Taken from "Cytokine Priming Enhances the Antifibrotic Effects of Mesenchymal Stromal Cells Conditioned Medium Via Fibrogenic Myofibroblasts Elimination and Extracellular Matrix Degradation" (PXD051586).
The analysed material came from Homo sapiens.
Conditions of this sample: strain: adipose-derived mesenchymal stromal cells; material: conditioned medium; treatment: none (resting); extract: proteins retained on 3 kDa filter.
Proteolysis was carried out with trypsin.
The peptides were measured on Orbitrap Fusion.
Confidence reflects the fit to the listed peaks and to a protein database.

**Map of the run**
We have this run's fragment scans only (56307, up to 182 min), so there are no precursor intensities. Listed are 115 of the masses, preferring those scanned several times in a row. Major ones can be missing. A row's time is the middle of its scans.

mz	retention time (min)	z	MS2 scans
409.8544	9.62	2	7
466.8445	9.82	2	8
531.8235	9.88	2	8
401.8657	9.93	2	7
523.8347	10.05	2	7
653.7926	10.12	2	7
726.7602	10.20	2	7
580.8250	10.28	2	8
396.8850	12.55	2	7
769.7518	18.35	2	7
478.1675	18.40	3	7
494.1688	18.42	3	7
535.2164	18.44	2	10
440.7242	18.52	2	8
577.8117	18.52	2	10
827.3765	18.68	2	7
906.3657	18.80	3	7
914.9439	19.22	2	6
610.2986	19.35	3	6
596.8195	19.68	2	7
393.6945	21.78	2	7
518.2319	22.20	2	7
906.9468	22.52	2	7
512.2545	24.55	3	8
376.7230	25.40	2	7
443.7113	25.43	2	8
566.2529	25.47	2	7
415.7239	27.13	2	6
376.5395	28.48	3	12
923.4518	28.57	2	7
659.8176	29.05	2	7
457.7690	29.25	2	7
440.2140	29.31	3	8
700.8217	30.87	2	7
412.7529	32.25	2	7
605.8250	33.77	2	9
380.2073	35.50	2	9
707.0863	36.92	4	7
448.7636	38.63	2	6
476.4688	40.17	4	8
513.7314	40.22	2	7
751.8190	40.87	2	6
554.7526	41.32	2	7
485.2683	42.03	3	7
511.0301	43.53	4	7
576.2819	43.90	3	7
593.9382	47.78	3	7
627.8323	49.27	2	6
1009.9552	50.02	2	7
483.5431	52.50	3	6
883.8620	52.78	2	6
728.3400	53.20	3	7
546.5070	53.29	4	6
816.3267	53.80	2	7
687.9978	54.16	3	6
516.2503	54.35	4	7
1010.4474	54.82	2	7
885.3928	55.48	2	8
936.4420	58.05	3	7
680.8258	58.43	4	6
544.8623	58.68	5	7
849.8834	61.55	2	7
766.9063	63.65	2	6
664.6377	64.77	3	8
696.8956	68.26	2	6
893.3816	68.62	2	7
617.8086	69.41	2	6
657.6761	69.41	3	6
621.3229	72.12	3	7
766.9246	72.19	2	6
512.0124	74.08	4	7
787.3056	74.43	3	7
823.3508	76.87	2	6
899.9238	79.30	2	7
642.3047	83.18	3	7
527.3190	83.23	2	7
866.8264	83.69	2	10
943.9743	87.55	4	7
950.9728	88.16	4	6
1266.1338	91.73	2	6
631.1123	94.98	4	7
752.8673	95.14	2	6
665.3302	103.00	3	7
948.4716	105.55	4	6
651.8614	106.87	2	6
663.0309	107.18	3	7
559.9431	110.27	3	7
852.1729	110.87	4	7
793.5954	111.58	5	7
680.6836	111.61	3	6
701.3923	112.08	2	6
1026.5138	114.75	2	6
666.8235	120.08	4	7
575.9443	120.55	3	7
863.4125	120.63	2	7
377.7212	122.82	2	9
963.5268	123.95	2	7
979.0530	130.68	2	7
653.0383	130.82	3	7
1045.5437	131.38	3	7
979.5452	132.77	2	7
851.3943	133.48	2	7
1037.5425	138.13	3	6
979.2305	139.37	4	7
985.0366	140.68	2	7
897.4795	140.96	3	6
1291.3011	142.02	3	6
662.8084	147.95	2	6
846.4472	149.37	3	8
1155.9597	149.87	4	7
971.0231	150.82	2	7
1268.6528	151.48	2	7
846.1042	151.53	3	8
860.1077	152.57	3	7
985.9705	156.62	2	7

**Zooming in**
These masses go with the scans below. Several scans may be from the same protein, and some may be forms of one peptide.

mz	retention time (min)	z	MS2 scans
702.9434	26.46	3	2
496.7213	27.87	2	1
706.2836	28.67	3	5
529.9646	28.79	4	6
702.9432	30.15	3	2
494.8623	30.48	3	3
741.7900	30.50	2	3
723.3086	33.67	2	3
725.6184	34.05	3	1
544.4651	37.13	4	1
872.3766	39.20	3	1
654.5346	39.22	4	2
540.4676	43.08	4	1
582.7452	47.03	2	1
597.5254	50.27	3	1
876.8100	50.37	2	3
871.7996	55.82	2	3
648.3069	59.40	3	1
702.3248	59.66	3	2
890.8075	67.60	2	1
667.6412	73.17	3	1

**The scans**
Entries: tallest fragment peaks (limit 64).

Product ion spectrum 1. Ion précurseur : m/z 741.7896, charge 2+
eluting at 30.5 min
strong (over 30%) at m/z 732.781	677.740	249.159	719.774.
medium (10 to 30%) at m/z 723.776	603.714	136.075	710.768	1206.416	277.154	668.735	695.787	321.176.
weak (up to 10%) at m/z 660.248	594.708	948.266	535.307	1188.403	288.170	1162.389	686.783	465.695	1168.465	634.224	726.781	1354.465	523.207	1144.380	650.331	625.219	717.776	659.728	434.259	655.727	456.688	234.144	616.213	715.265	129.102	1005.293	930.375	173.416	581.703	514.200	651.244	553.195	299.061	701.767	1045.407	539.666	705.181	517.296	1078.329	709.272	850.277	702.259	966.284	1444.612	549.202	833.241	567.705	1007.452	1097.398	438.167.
Peptide candidates: no confident match

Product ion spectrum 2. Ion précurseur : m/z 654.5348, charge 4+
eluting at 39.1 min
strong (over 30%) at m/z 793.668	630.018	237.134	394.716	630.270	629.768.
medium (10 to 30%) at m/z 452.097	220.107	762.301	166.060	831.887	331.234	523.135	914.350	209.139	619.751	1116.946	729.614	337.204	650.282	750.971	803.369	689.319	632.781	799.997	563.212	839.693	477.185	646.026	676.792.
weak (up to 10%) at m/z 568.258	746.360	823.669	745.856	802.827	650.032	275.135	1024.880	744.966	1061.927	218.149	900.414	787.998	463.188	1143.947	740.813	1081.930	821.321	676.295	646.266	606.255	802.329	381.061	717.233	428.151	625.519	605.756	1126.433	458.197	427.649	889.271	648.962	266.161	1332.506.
Peptide candidates: {"VHKEC(cm)C(cm)HGDLLEC(cm)ADDRADLAK": "confident"}
Peak assignments: 209.139 is a2 | 218.149 is y2 | 237.134 is b2 | 266.161 is internal HK | 331.234 is y3 | 337.204 is y6^2 | 394.716 is y7^2 | 458.197 is internal ADDR | 477.185 is b7^2 | 563.212 is b9^2 | 568.258 is y10^2 | 619.751 is b10^2 | 629.768 is y21^4 | 630.018 is y21^4 13C | 630.270 is y21^4 13C2 | 632.781 is y11^2 | 650.032 is precursor-H2O^4 | 650.282 is precursor-NH3^4 | 676.295 is b11^2 | 676.792 is b11^2 13C | 689.319 is y12^2 | 740.813 is b12^2 | 745.856 is y13^2 | 746.360 is y13^2 13C | 750.971 is y19^3 | 762.301 is b19^3 | 793.668 is y20^3 | 799.997 is b20^3 | 803.369 is y14^2 | 821.321 is b13^2 | 823.669 is b21^3 | 831.887 is y15^2 | 900.414 is y16^2 | 914.350 is b15^2 | 1116.946 is y19-H2O^2

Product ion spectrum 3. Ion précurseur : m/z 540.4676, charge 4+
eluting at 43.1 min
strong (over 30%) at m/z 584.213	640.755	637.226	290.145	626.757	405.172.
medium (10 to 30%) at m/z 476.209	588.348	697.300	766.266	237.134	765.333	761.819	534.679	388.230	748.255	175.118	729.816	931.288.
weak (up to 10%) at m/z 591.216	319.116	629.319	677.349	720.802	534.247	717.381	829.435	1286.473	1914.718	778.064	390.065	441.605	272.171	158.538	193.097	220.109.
Peptide candidates: {"VHK(ac)EC(cm)C(cm)HGDLLEC(cm)ADDR": "fairly confident"}
Peak assignments: 175.118 is y1 | 237.134 is b2 | 290.145 is y2 | 319.116 is y5^2 | 405.172 is y3 | 476.209 is y4 | 584.213 is b9^2 | 637.226 is y5 | 640.755 is b10^2 | 697.300 is b5 | 748.255 is y6-H2O | 761.819 is b12^2 | 766.266 is y6

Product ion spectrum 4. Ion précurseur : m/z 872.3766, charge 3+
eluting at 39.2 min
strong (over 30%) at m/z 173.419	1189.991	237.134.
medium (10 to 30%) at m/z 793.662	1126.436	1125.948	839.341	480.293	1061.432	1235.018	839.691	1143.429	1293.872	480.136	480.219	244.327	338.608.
Peptide candidates: {"VHKEC(cm)C(cm)HGDLLEC(cm)ADDRADLAK": "tentative"}
Peak assignments: 237.134 is b2 | 793.662 is y20^3 | 1061.432 is y18^2 | 1125.948 is y19^2 | 1189.991 is y20^2 | 1235.018 is b21^2

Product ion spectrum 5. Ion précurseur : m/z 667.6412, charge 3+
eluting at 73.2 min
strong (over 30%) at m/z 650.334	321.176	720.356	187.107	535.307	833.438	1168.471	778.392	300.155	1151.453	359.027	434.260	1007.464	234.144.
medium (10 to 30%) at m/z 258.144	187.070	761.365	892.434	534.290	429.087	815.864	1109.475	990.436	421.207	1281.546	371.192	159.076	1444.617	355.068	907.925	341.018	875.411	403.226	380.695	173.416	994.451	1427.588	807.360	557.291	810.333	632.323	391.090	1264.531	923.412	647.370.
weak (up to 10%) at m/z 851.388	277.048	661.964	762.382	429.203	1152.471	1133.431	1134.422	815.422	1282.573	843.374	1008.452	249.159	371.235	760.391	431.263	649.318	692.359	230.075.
Peptide candidates: {"ADLAK(cm)YIC(cm)DNQDTISSK": "leaning"}
Peak assignments: 159.076 is a2 | 187.070 is b2 | 230.075 is internal DN | 234.144 is y2 | 258.144 is internal AK(cm) | 277.048 is internal C(cm)D | 300.155 is b3 | 321.176 is y3 | 371.192 is b4 | 380.695 is y7-H2O^2 | 391.090 is internal C(cm)DN | 421.207 is internal AK(cm)Y | 434.260 is y4 | 534.290 is internal LAK(cm)Y | 535.307 is y5 | 557.291 is b5 | 632.323 is y6-H2O | 650.334 is y6 | 661.964 is precursor-NH3^3 | 692.359 is a6 | 720.356 is b6 | 761.365 is y7-NH3 | 778.392 is y7 | 815.422 is b7-H2O | 815.864 is y13^2 | 833.438 is b7 | 851.388 is y14^2 | 875.411 is y8-NH3 | 892.434 is y8 | 907.925 is y15^2 | 990.436 is y9-NH3 | 994.451 is b8 | 1007.464 is y9 | 1109.475 is b9 | 1151.453 is y10-NH3 | 1168.471 is y10 | 1264.531 is y11-NH3 | 1427.588 is y12-NH3 | 1444.617 is y12

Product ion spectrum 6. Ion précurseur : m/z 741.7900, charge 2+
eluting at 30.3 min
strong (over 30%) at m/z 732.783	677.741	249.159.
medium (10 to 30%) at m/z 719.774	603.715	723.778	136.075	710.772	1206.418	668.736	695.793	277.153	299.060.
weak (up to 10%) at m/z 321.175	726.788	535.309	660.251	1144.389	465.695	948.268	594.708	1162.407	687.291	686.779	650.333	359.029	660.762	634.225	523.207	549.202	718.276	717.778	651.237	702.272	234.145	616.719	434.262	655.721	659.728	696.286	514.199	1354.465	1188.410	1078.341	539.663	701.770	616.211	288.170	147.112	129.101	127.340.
Peptide candidates: {"YIC(cm)DNQDTISSK, carrying a calcium ion in place of two protons (+37.947 Da) at an undetermined site": "fairly confident"}
Peak assignments: 129.101 is y1-H2O | 136.075 is imm(Y) | 147.112 is y1 | 234.145 is y2 | 249.159 is a2 | 277.153 is b2 | 321.175 is y3 | 434.262 is y4 | 514.199 is y9-H2O^2 | 523.207 is y9^2 | 535.309 is y5 | 594.708 is y10-H2O^2 | 603.715 is y10^2 | 650.333 is y6 | 660.251 is y11^2 | 732.783 is precursor-H2O^2 | 948.268 is b7 | 1144.389 is b9-H2O | 1162.407 is b9 | 1188.410 is y10-H2O | 1206.418 is y10

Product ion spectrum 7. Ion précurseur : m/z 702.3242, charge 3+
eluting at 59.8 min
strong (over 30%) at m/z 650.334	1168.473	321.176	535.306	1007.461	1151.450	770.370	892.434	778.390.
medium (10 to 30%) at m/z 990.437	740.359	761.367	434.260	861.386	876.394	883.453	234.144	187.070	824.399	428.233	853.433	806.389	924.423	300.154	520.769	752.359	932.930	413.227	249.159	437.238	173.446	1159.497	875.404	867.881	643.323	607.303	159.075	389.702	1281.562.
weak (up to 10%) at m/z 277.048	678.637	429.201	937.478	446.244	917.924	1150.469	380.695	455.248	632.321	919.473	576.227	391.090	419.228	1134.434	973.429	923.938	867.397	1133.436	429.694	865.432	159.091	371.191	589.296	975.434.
Compared with scan 6, this peptide measures about 622.39 Da heavier. Recurring here: that scan's y2, y3, y4, y5 and y6.
Peptide candidates: {"ADLAK(hex)YIC(cm)DNQDTISSK": "fairly confident"}
Peak assignments: 159.075 is a2 | 187.070 is b2 | 234.144 is y2 | 277.048 is internal C(cm)D | 300.154 is b3 | 321.176 is y3 | 371.191 is b4 | 380.695 is y7-H2O^2 | 389.702 is y7^2 | 391.090 is internal C(cm)DN | 434.260 is y4 | 535.306 is y5 | 576.227 is y10-NH3^2 | 632.321 is y6-H2O | 643.323 is b5-H2O | 650.334 is y6 | 761.367 is y7-NH3 | 778.390 is y7 | 806.389 is b6-H2O | 824.399 is b6 | 867.881 is y13^2 | 875.404 is y8-NH3 | 892.434 is y8 | 919.473 is b7-H2O | 937.478 is b7 | 990.437 is y9-NH3 | 1007.461 is y9 | 1150.469 is y10-H2O | 1151.450 is y10-NH3 | 1168.473 is y10 | 1281.562 is y11

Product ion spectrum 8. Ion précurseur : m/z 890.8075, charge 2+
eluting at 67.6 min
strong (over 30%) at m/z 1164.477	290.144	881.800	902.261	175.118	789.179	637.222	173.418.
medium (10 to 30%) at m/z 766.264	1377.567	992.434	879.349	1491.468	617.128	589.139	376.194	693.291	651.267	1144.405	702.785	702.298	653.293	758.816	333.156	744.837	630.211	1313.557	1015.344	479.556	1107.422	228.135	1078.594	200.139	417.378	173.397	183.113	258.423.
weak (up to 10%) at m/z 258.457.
Against scan 3, this peptide measures about 378.24 Da lighter. Shared peaks include scan 3's y1, y2, y5 and y6.
Peptide candidates: {"(fo)-EC(cm)C(cm)HGDLLEC(cm)ADDR": "fairly confident"}
Peak assignments: 175.118 is y1 | 290.144 is y2 | 589.139 is a4 | 617.128 is b4 | 637.222 is y5 | 651.267 is y11^2 | 766.264 is y6 | 789.179 is b6 | 879.349 is y7 | 881.800 is precursor-H2O^2 | 902.261 is b7 | 992.434 is y8 | 1015.344 is b8 | 1164.477 is y10 | 1491.468 is b12

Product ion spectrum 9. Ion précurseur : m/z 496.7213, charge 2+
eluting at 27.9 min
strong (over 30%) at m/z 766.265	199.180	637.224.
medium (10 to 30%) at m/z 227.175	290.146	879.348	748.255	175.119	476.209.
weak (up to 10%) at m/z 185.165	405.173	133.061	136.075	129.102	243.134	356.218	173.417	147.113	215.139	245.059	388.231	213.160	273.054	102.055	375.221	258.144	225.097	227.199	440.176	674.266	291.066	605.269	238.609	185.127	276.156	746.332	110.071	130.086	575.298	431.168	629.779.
Relative to scan 8, the neutral mass is about 788.17 Da lighter. Shared peaks include that scan's y1, y2, y5, y6 and y7. Moved by the same mass: scan 8's b8 to 227.175 (b2 here).
Peptide candidates: {"LLEC(cm)ADDR": "confident"}
Peak assignments: 102.055 is imm(E) | 175.119 is y1 | 199.180 is a2 | 215.139 is internal LE-CO | 227.175 is b2 | 238.609 is y4^2 | 243.134 is internal LE | 273.054 is internal EC(cm)-H2O | 290.146 is y2 | 291.066 is internal EC(cm) | 356.218 is b3 | 405.173 is y3 | 440.176 is y7^2 | 476.209 is y4 | 637.224 is y5 | 748.255 is y6-H2O | 766.265 is y6 | 879.348 is y7

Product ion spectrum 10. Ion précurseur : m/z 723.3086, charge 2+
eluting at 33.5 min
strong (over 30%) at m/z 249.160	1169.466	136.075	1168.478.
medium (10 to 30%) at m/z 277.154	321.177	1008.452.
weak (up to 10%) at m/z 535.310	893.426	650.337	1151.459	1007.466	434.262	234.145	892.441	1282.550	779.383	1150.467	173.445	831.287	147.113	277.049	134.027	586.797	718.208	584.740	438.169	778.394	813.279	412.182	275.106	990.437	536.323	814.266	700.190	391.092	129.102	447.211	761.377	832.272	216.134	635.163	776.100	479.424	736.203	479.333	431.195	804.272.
Against scan 6, the neutral mass is about 36.96 Da lighter. Recurring here: that scan's b2, y1, y2, y3, y4, y5 and y6. Shifted by that mass: scan 6's y10 to 1169.466.
Peptide candidates: {"YIC(cm)DN(deam)QDTISSK": "fairly confident", "YIC(cm)DNQ(deam)DTISSK": "doubtful"}
The site of the modification is ambiguous.
Peak assignments (top candidate): 129.102 is y1-H2O | 136.075 is imm(Y) | 147.113 is y1 | 216.134 is y2-H2O | 234.145 is y2 | 249.160 is a2 | 275.106 is internal IC(cm) | 277.049 is internal C(cm)D | 277.154 is b2 | 321.177 is y3 | 434.262 is y4 | 438.169 is b3 | 447.211 is y8^2 | 535.310 is y5 | 650.337 is y6 | 761.377 is y7-NH3 | 778.394 is y7 | 893.426 is y8 | 990.437 is y9-H2O | 1008.452 is y9 | 1151.459 is y10-H2O | 1169.466 is y10 | 1282.550 is y11

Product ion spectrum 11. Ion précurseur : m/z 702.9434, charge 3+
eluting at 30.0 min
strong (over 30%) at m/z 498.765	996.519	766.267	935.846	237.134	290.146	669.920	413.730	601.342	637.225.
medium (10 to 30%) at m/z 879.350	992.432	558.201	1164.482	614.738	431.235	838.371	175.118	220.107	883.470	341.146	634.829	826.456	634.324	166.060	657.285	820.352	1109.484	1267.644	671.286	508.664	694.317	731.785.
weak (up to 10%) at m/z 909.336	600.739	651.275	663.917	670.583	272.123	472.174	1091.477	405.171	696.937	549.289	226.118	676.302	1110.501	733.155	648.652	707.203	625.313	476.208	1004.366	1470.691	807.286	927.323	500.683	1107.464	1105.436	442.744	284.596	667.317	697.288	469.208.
Against scan 3, this peptide measures about 52.03 Da lighter. Recurring here: scan 3's b2, y1, y2, y3, y4, y5 and y6. Shifted by that mass, divided by the ion's charge: scan 3's b9^2 to 558.201, b10^2 to 614.738.
Peptide candidates: {"VHKEC(triox)C(cm)HGDLLEC(cm)ADDR": "fairly confident"}
Peak assignments: 175.118 is y1 | 237.134 is b2 | 290.146 is y2 | 405.171 is y3 | 472.174 is b7^2 | 476.208 is y4 | 500.683 is b8^2 | 558.201 is b9^2 | 614.738 is b10^2 | 637.225 is y5 | 651.275 is y11^2 | 669.920 is y16^3 | 671.286 is b11^2 | 696.937 is precursor-H2O^3 | 731.785 is y12^2 | 766.267 is y6 | 807.286 is y13^2 | 879.350 is y7 | 909.336 is b15^2 | 927.323 is y15-NH3^2 | 935.846 is y15^2 | 992.432 is y8 | 1004.366 is y16^2 | 1107.464 is y9 | 1164.482 is y10

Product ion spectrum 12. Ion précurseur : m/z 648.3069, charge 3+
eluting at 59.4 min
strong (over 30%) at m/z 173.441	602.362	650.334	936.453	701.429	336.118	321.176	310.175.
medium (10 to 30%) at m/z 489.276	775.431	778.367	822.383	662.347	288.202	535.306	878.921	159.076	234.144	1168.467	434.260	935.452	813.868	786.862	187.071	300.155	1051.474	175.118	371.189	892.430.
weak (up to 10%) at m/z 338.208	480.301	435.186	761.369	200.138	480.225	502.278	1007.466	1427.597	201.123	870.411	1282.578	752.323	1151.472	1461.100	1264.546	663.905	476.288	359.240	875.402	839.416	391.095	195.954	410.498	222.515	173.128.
Relative to scan 7, the neutral mass is about 162.05 Da lighter. The peaks in common include that scan's y2, y3, y4, y5, y6, y8, y9 and y10. Moved by the same mass, divided by the ion's charge: that scan's b6 to 662.347, b7 to 775.431, y13^2 to 786.862.
Peptide candidates: {"ADLAKYIC(cm)DNQDTISSK": "confident"}
Peak assignments: 159.076 is a2 | 173.128 is internal IS-CO | 187.071 is b2 | 200.138 is internal AK | 201.123 is internal IS | 234.144 is y2 | 300.155 is b3 | 321.176 is y3 | 371.189 is b4 | 434.260 is y4 | 476.288 is internal LAKY | 535.306 is y5 | 650.334 is y6 | 662.347 is b6 | 761.369 is y7-NH3 | 775.431 is b7 | 786.862 is y13^2 | 813.868 is y14-NH3^2 | 822.383 is y14^2 | 870.411 is y15-NH3^2 | 875.402 is y8-NH3 | 878.921 is y15^2 | 892.430 is y8 | 936.453 is b8 | 1007.466 is y9 | 1051.474 is b9 | 1168.467 is y10 | 1264.546 is y11-NH3 | 1427.597 is y12-NH3

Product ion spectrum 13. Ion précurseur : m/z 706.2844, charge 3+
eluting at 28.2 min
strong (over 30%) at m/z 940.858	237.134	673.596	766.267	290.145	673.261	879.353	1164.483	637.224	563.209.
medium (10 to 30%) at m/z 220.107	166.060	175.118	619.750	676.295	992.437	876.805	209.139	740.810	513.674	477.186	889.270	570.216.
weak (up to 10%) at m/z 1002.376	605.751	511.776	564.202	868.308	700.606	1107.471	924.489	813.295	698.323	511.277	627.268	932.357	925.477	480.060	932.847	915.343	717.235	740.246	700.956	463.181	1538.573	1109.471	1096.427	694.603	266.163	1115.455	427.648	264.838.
Against scan 11, the neutral mass is about 10.02 Da heavier. Recurring here: that scan's y1, y2, y5, y6, y7, y8, y9 and y10. Shifted by that mass, divided by the ion's charge: scan 11's b7^2 to 477.186, b9^2 to 563.209, b10^2 to 619.750, b11^2 to 676.295, y15^2 to 940.858.
Peptide candidates: {"VHKEC(cm)C(cm)HGDLLEC(cm)ADDR": "confident"}
Peak assignments: 175.118 is y1 | 209.139 is a2 | 237.134 is b2 | 266.163 is internal HK | 290.145 is y2 | 477.186 is b7^2 | 563.209 is b9^2 | 619.750 is b10^2 | 637.224 is y5 | 673.261 is y16^3 | 673.596 is y16^3 13C | 676.295 is b11^2 | 700.606 is precursor-NH3^3 | 740.810 is b12^2 | 766.267 is y6 | 868.308 is y14-NH3^2 | 876.805 is y14^2 | 879.353 is y7 | 932.357 is y15-NH3^2 | 940.858 is y15^2 | 992.437 is y8 | 1107.471 is y9 | 1164.483 is y10

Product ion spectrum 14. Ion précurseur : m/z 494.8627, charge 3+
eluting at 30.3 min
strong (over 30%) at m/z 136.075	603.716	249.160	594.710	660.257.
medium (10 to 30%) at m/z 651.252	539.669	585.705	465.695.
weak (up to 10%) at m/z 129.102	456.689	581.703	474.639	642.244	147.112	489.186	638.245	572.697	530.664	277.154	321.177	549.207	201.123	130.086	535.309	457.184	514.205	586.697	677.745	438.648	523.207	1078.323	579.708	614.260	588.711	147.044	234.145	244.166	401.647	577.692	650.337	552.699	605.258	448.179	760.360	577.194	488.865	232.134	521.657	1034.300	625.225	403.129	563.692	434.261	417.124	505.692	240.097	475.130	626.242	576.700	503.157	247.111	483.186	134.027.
The same neutral mass as scan 6, in a different charge state and at about the same time. Recurring here: that scan's y2, y3, y4, y5, y6, y9^2, y10^2 and y11^2.
Peptide candidates: {"YIC(cm)DNQDTISSK, carrying a calcium ion in place of two protons (+37.947 Da) at an undetermined site": "fairly confident"}
Peak assignments: 129.102 is y1-H2O | 130.086 is y1-NH3 | 136.075 is imm(Y) | 147.112 is y1 | 201.123 is internal IS | 234.145 is y2 | 249.160 is a2 | 277.154 is b2 | 321.177 is y3 | 434.261 is y4 | 489.186 is precursor-NH3^3 | 514.205 is y9-H2O^2 | 523.207 is y9^2 | 535.309 is y5 | 594.710 is y10-H2O^2 | 603.716 is y10^2 | 650.337 is y6 | 651.252 is y11-H2O^2 | 660.257 is y11^2

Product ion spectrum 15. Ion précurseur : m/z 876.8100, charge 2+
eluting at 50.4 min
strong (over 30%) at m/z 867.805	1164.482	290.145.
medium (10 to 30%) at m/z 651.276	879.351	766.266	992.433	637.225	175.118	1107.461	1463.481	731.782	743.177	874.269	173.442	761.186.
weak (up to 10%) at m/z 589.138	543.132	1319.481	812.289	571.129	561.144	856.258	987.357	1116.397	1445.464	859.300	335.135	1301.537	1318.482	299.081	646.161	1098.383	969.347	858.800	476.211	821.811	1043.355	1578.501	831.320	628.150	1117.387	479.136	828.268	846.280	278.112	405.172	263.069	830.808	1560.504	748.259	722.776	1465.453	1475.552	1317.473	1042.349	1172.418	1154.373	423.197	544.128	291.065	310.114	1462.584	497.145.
Against scan 8, the neutral mass is about 28.00 Da lighter. Shared peaks include that scan's y1, y2, y5, y6, y7, y8, y10 and y11^2. Moved by the same mass: scan 8's b4 to 589.138, b6 to 761.186, b7 to 874.269, b8 to 987.357, b12 to 1463.481.
Peptide candidates: {"EC(cm)C(cm)HGDLLEC(cm)ADDR": "confident"}
Peak assignments: 175.118 is y1 | 263.069 is a2 | 290.145 is y2 | 291.065 is b2 | 299.081 is internal C(cm)H | 310.114 is internal HGD | 405.172 is y3 | 423.197 is internal HGDL | 476.211 is y4 | 561.144 is a4 | 571.129 is b4-H2O | 589.138 is b4 | 628.150 is b5-H2O | 637.225 is y5 | 646.161 is b5 | 651.276 is y11^2 | 722.776 is y12-H2O^2 | 731.782 is y12^2 | 743.177 is b6-H2O | 748.259 is y6-H2O | 761.186 is b6 | 766.266 is y6 | 812.289 is y13^2 | 846.280 is a7 | 856.258 is b7-H2O | 867.805 is precursor-H2O^2 | 874.269 is b7 | 879.351 is y7 | 969.347 is b8-H2O | 987.357 is b8 | 992.433 is y8 | 1098.383 is b9-H2O | 1107.461 is y9 | 1116.397 is b9 | 1164.482 is y10 | 1301.537 is y11 | 1445.464 is b12-H2O | 1463.481 is b12 | 1560.504 is b13-H2O | 1578.501 is b13

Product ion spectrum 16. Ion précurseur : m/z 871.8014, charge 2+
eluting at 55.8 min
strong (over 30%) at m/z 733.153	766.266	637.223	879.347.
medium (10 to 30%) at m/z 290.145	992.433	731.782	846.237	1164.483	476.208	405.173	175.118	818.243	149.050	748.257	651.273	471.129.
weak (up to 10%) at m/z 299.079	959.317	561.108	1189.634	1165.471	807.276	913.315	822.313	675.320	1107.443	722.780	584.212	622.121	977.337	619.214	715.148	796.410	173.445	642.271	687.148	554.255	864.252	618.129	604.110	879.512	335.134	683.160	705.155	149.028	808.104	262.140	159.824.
Against scan 15, this peptide measures about 10.02 Da lighter. Recurring here: that scan's y4, y5, y6, y7, y8, y10, y11^2 and y12^2. Moved by the same mass, divided by the ion's charge: scan 15's b7 to 864.252, b8 to 977.337, y13^2 to 807.276.
Peptide candidates: {"EC(triox)C(cm)HGDLLEC(cm)ADDR": "fairly confident"}
Peak assignments: 175.118 is y1 | 290.145 is y2 | 299.079 is internal C(cm)H | 405.173 is y3 | 471.129 is internal C(cm)HGD | 476.208 is y4 | 561.108 is b4-H2O | 618.129 is b5-H2O | 619.214 is y5-H2O | 637.223 is y5 | 642.271 is y11-H2O^2 | 651.273 is y11^2 | 722.780 is y12-H2O^2 | 731.782 is y12^2 | 733.153 is b6-H2O | 748.257 is y6-H2O | 766.266 is y6 | 807.276 is y13^2 | 846.237 is b7-H2O | 864.252 is b7 | 879.347 is y7 | 959.317 is b8-H2O | 977.337 is b8 | 992.433 is y8 | 1164.483 is y10

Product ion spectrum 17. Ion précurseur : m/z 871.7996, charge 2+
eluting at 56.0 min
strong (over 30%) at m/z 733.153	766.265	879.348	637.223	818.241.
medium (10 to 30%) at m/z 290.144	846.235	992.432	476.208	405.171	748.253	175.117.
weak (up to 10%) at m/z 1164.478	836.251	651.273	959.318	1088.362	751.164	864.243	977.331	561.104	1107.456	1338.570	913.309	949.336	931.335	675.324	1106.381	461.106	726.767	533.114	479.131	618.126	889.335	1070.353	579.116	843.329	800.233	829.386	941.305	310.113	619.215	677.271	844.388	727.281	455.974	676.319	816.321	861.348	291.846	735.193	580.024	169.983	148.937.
The same precursor as scan 16 and at about the same time. Shared peaks include scan 16's y3, y4, y5, y6, y7, y8, y10 and y11^2.
Peptide candidates: {"EC(triox)C(cm)HGDLLEC(cm)ADDR": "fairly confident"}
Peak assignments: 175.117 is y1 | 290.144 is y2 | 310.113 is internal HGD | 405.171 is y3 | 476.208 is y4 | 561.104 is b4-H2O | 579.116 is b4 | 618.126 is b5-H2O | 619.215 is y5-H2O | 637.223 is y5 | 651.273 is y11^2 | 733.153 is b6-H2O | 748.253 is y6-H2O | 751.164 is b6 | 766.265 is y6 | 836.251 is a7 | 846.235 is b7-H2O | 864.243 is b7 | 879.348 is y7 | 949.336 is a8 | 959.318 is b8-H2O | 977.331 is b8 | 992.432 is y8 | 1088.362 is b9-H2O | 1106.381 is b9 | 1107.456 is y9 | 1164.478 is y10

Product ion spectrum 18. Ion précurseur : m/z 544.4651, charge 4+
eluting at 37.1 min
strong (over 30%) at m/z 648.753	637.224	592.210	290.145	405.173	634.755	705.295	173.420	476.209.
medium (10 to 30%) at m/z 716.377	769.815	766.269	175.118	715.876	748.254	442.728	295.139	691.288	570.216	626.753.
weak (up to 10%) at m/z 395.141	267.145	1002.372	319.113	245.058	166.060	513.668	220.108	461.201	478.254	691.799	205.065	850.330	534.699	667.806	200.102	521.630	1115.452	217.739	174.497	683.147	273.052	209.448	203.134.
Peptide candidates: {"VHK(cm)EC(cm)C(cm)HGDLLEC(cm)ADDR": "tentative"}
Peak assignments: 175.118 is y1 | 290.145 is y2 | 319.113 is y5^2 | 395.141 is b9^3 | 405.173 is y3 | 476.209 is y4 | 534.699 is b8^2 | 592.210 is b9^2 | 637.224 is y5 | 648.753 is b10^2 | 705.295 is b11^2 | 748.254 is y6-H2O | 766.269 is y6 | 769.815 is b12^2 | 850.330 is b13^2

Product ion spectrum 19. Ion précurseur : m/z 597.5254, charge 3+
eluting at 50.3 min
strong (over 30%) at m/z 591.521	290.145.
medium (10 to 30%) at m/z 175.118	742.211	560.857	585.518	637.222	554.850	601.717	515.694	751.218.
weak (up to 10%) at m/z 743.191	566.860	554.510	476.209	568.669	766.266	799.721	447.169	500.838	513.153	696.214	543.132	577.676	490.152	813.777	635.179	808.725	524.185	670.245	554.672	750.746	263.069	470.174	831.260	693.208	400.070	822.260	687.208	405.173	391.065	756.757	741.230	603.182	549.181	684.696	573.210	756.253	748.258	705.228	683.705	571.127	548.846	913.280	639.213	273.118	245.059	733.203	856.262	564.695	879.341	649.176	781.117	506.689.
Compared with scan 15, the neutral mass is about 37.95 Da heavier. Shared peaks include that scan's y1, y2, y3, y4, y5, y6 and y7. Shifted by that mass, divided by the ion's charge: that scan's y11^2 to 670.245, y12^2 to 750.746, y13^2 to 831.260.
Peptide candidates: {"EC(cm)C(cm)HGDLLEC(cm)ADDR and a calcium ion in place of two protons (+37.947 Da), position not fixed by the fragments": "fairly confident"}
Peak assignments: 175.118 is y1 | 263.069 is a2 | 273.118 is y2-NH3 | 290.145 is y2 | 391.065 is b6-H2O^2 | 400.070 is b6^2 | 405.173 is y3 | 447.169 is y11^3 | 476.209 is y4 | 500.838 is y12^3 | 513.153 is b8^2 | 554.510 is y13^3 | 554.850 is y13^3 13C | 564.695 is y9-NH3^2 | 568.669 is b9-H2O^2 | 571.127 is b4-H2O | 573.210 is y9^2 | 577.676 is b9^2 | 591.521 is precursor-H2O^3 | 601.717 is y10^2 | 637.222 is y5 | 649.176 is b10-H2O^2 | 670.245 is y11^2 | 684.696 is b11-H2O^2 | 742.211 is b12-H2O^2 | 748.258 is y6-H2O | 750.746 is y12^2 | 751.218 is b12^2 | 766.266 is y6 | 781.117 is b6-H2O | 799.721 is b13-H2O^2 | 808.725 is b13^2 | 822.260 is y13-H2O^2 | 831.260 is y13^2 | 879.341 is y7

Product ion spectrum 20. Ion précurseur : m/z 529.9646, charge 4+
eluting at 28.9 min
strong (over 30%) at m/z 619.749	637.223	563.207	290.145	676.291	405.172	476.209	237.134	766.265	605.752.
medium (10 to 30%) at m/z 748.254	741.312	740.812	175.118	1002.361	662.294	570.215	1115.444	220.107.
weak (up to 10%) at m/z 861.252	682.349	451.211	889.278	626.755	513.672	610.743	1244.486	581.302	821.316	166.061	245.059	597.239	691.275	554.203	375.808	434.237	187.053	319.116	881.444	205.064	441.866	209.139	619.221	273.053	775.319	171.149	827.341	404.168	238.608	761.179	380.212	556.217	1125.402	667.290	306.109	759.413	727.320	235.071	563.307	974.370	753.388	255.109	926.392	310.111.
The same neutral mass as scan 13, at another charge. Recurring here: that scan's b9^2, b10^2, b11^2, b12^2, y1, y2, y5 and y6.
Peptide candidates: {"VHKEC(cm)C(cm)HGDLLEC(cm)ADDR": "confident"}
Peak assignments: 175.118 is y1 | 209.139 is a2 | 237.134 is b2 | 238.608 is y4^2 | 290.145 is y2 | 310.111 is y5-H2O^2 | 319.116 is y5^2 | 375.808 is b9^3 | 405.172 is y3 | 476.209 is y4 | 554.203 is b9-H2O^2 | 556.217 is internal HKEC(cm) | 563.207 is b9^2 | 610.743 is b10-H2O^2 | 619.749 is b10^2 | 637.223 is y5 | 667.290 is b11-H2O^2 | 676.291 is b11^2 | 740.812 is b12^2 | 741.312 is b12^2 13C | 748.254 is y6-H2O | 766.265 is y6 | 821.316 is b13^2 | 1125.402 is b9

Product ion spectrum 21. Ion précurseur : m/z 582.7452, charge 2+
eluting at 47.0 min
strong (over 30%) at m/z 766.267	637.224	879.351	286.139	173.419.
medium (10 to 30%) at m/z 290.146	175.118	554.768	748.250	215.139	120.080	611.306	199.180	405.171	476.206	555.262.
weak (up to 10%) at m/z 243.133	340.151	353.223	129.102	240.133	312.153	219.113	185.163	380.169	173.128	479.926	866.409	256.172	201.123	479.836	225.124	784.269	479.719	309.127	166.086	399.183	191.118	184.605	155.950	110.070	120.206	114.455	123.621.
Against scan 9, the neutral mass is about 172.05 Da heavier. The peaks in common include that scan's y1, y2, y3, y4, y5, y6 and y7.
Peptide candidates: {"GDLLEC(cm)ADDR": "confident"}
Peak assignments: 175.118 is y1 | 215.139 is internal LE-CO | 225.124 is internal LE-H2O | 243.133 is internal LE | 286.139 is b3 | 290.146 is y2 | 405.171 is y3 | 476.206 is y4 | 637.224 is y5 | 748.250 is y6-H2O | 766.267 is y6 | 879.351 is y7

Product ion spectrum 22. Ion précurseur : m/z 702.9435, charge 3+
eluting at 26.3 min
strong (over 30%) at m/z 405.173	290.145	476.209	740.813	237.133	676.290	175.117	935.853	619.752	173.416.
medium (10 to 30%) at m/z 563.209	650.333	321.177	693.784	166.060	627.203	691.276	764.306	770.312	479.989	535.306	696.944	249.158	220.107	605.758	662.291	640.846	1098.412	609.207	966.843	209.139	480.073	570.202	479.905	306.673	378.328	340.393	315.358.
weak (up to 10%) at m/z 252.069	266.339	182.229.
Same precursor as scan 11, but 4 min earlier. A modification may sit on another residue here, which would move the fragments between the two sites. The peaks in common include that scan's b2, y1, y2, y3, y4 and y15^2.
Peptide candidates: {"VHKEC(cm)C(cm)HGDLLEC(triox)ADDR": "fairly confident"}
Peak assignments: 175.117 is y1 | 209.139 is a2 | 237.133 is b2 | 290.145 is y2 | 405.173 is y3 | 476.209 is y4 | 563.209 is b9^2 | 619.752 is b10^2 | 627.203 is y5 | 676.290 is b11^2 | 696.944 is precursor-H2O^3 | 740.813 is b12^2 | 935.853 is y15^2 | 966.843 is b16^2

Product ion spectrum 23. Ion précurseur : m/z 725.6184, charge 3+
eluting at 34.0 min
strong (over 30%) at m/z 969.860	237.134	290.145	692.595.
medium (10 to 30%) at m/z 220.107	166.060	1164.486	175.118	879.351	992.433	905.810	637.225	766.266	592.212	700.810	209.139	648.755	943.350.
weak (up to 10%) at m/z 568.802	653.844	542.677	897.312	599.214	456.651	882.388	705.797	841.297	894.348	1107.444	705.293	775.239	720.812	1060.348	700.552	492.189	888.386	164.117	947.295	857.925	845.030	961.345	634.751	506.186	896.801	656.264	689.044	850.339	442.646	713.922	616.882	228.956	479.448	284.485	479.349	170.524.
Peptide candidates: none found

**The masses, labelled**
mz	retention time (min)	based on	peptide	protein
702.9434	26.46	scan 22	VHKEC(cm)C(cm)HGDLLEC(triox)ADDR	ALB of Bos taurus, a contaminant
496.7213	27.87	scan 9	LLEC(cm)ADDR	ALB of Bos taurus, a contaminant
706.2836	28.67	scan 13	VHKEC(cm)C(cm)HGDLLEC(cm)ADDR	ALB of Bos taurus, a contaminant
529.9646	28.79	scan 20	VHKEC(cm)C(cm)HGDLLEC(cm)ADDR	ALB of Bos taurus, a contaminant
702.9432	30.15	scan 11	VHKEC(triox)C(cm)HGDLLEC(cm)ADDR	ALB of Bos taurus, a contaminant
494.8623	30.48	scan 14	YIC(cm)DNQDTISSK with a calcium ion in place of two protons (+37.947 Da); the site is not settled	ALB of Bos taurus, a contaminant
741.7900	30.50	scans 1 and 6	YIC(cm)DNQDTISSK plus a calcium ion in place of two protons (+37.947 Da), site not determined	ALB of Bos taurus, a contaminant
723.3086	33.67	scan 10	YIC(cm)DN(deam)QDTISSK (site uncertain)	ALB of Bos taurus, a contaminant
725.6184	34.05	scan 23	unknown	-
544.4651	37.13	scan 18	VHK(cm)EC(cm)C(cm)HGDLLEC(cm)ADDR (only a guess)	ALB of Bos taurus, a contaminant, if the peptide is right
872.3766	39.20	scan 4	VHKEC(cm)C(cm)HGDLLEC(cm)ADDRADLAK (uncertain)	ALB of Bos taurus, a contaminant, if the peptide is right
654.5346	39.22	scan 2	VHKEC(cm)C(cm)HGDLLEC(cm)ADDRADLAK	ALB of Bos taurus, a contaminant
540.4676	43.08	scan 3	VHK(ac)EC(cm)C(cm)HGDLLEC(cm)ADDR	ALB of Bos taurus, a contaminant
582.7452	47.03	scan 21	GDLLEC(cm)ADDR	ALB of Bos taurus, a contaminant
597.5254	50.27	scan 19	EC(cm)C(cm)HGDLLEC(cm)ADDR + a calcium ion in place of two protons (+37.947 Da) (site open)	ALB of Bos taurus, a contaminant
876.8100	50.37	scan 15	EC(cm)C(cm)HGDLLEC(cm)ADDR	ALB of Bos taurus, a contaminant
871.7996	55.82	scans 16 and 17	EC(triox)C(cm)HGDLLEC(cm)ADDR	ALB of Bos taurus, a contaminant
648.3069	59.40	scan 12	ADLAKYIC(cm)DNQDTISSK	ALB of Bos taurus, a contaminant
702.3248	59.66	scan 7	ADLAK(hex)YIC(cm)DNQDTISSK	ALB of Bos taurus, a contaminant
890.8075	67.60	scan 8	(fo)-EC(cm)C(cm)HGDLLEC(cm)ADDR	ALB of Bos taurus, a contaminant
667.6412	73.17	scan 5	ADLAK(cm)YIC(cm)DNQDTISSK (uncertain)	ALB of Bos taurus, a contaminant, if the peptide is right

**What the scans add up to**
- Scans 2, 3, 6, 7, 8, 9, 10, 11, 12, 13, 14, 15, 16, 17, 19, 20, 21 and 22: 7 peptides of Albumin (ALB, P02769, Bos taurus), a common contaminant. These scans cover residues 264-297 of its 607 residues. Scans 4, 5 and 18 may belong here too.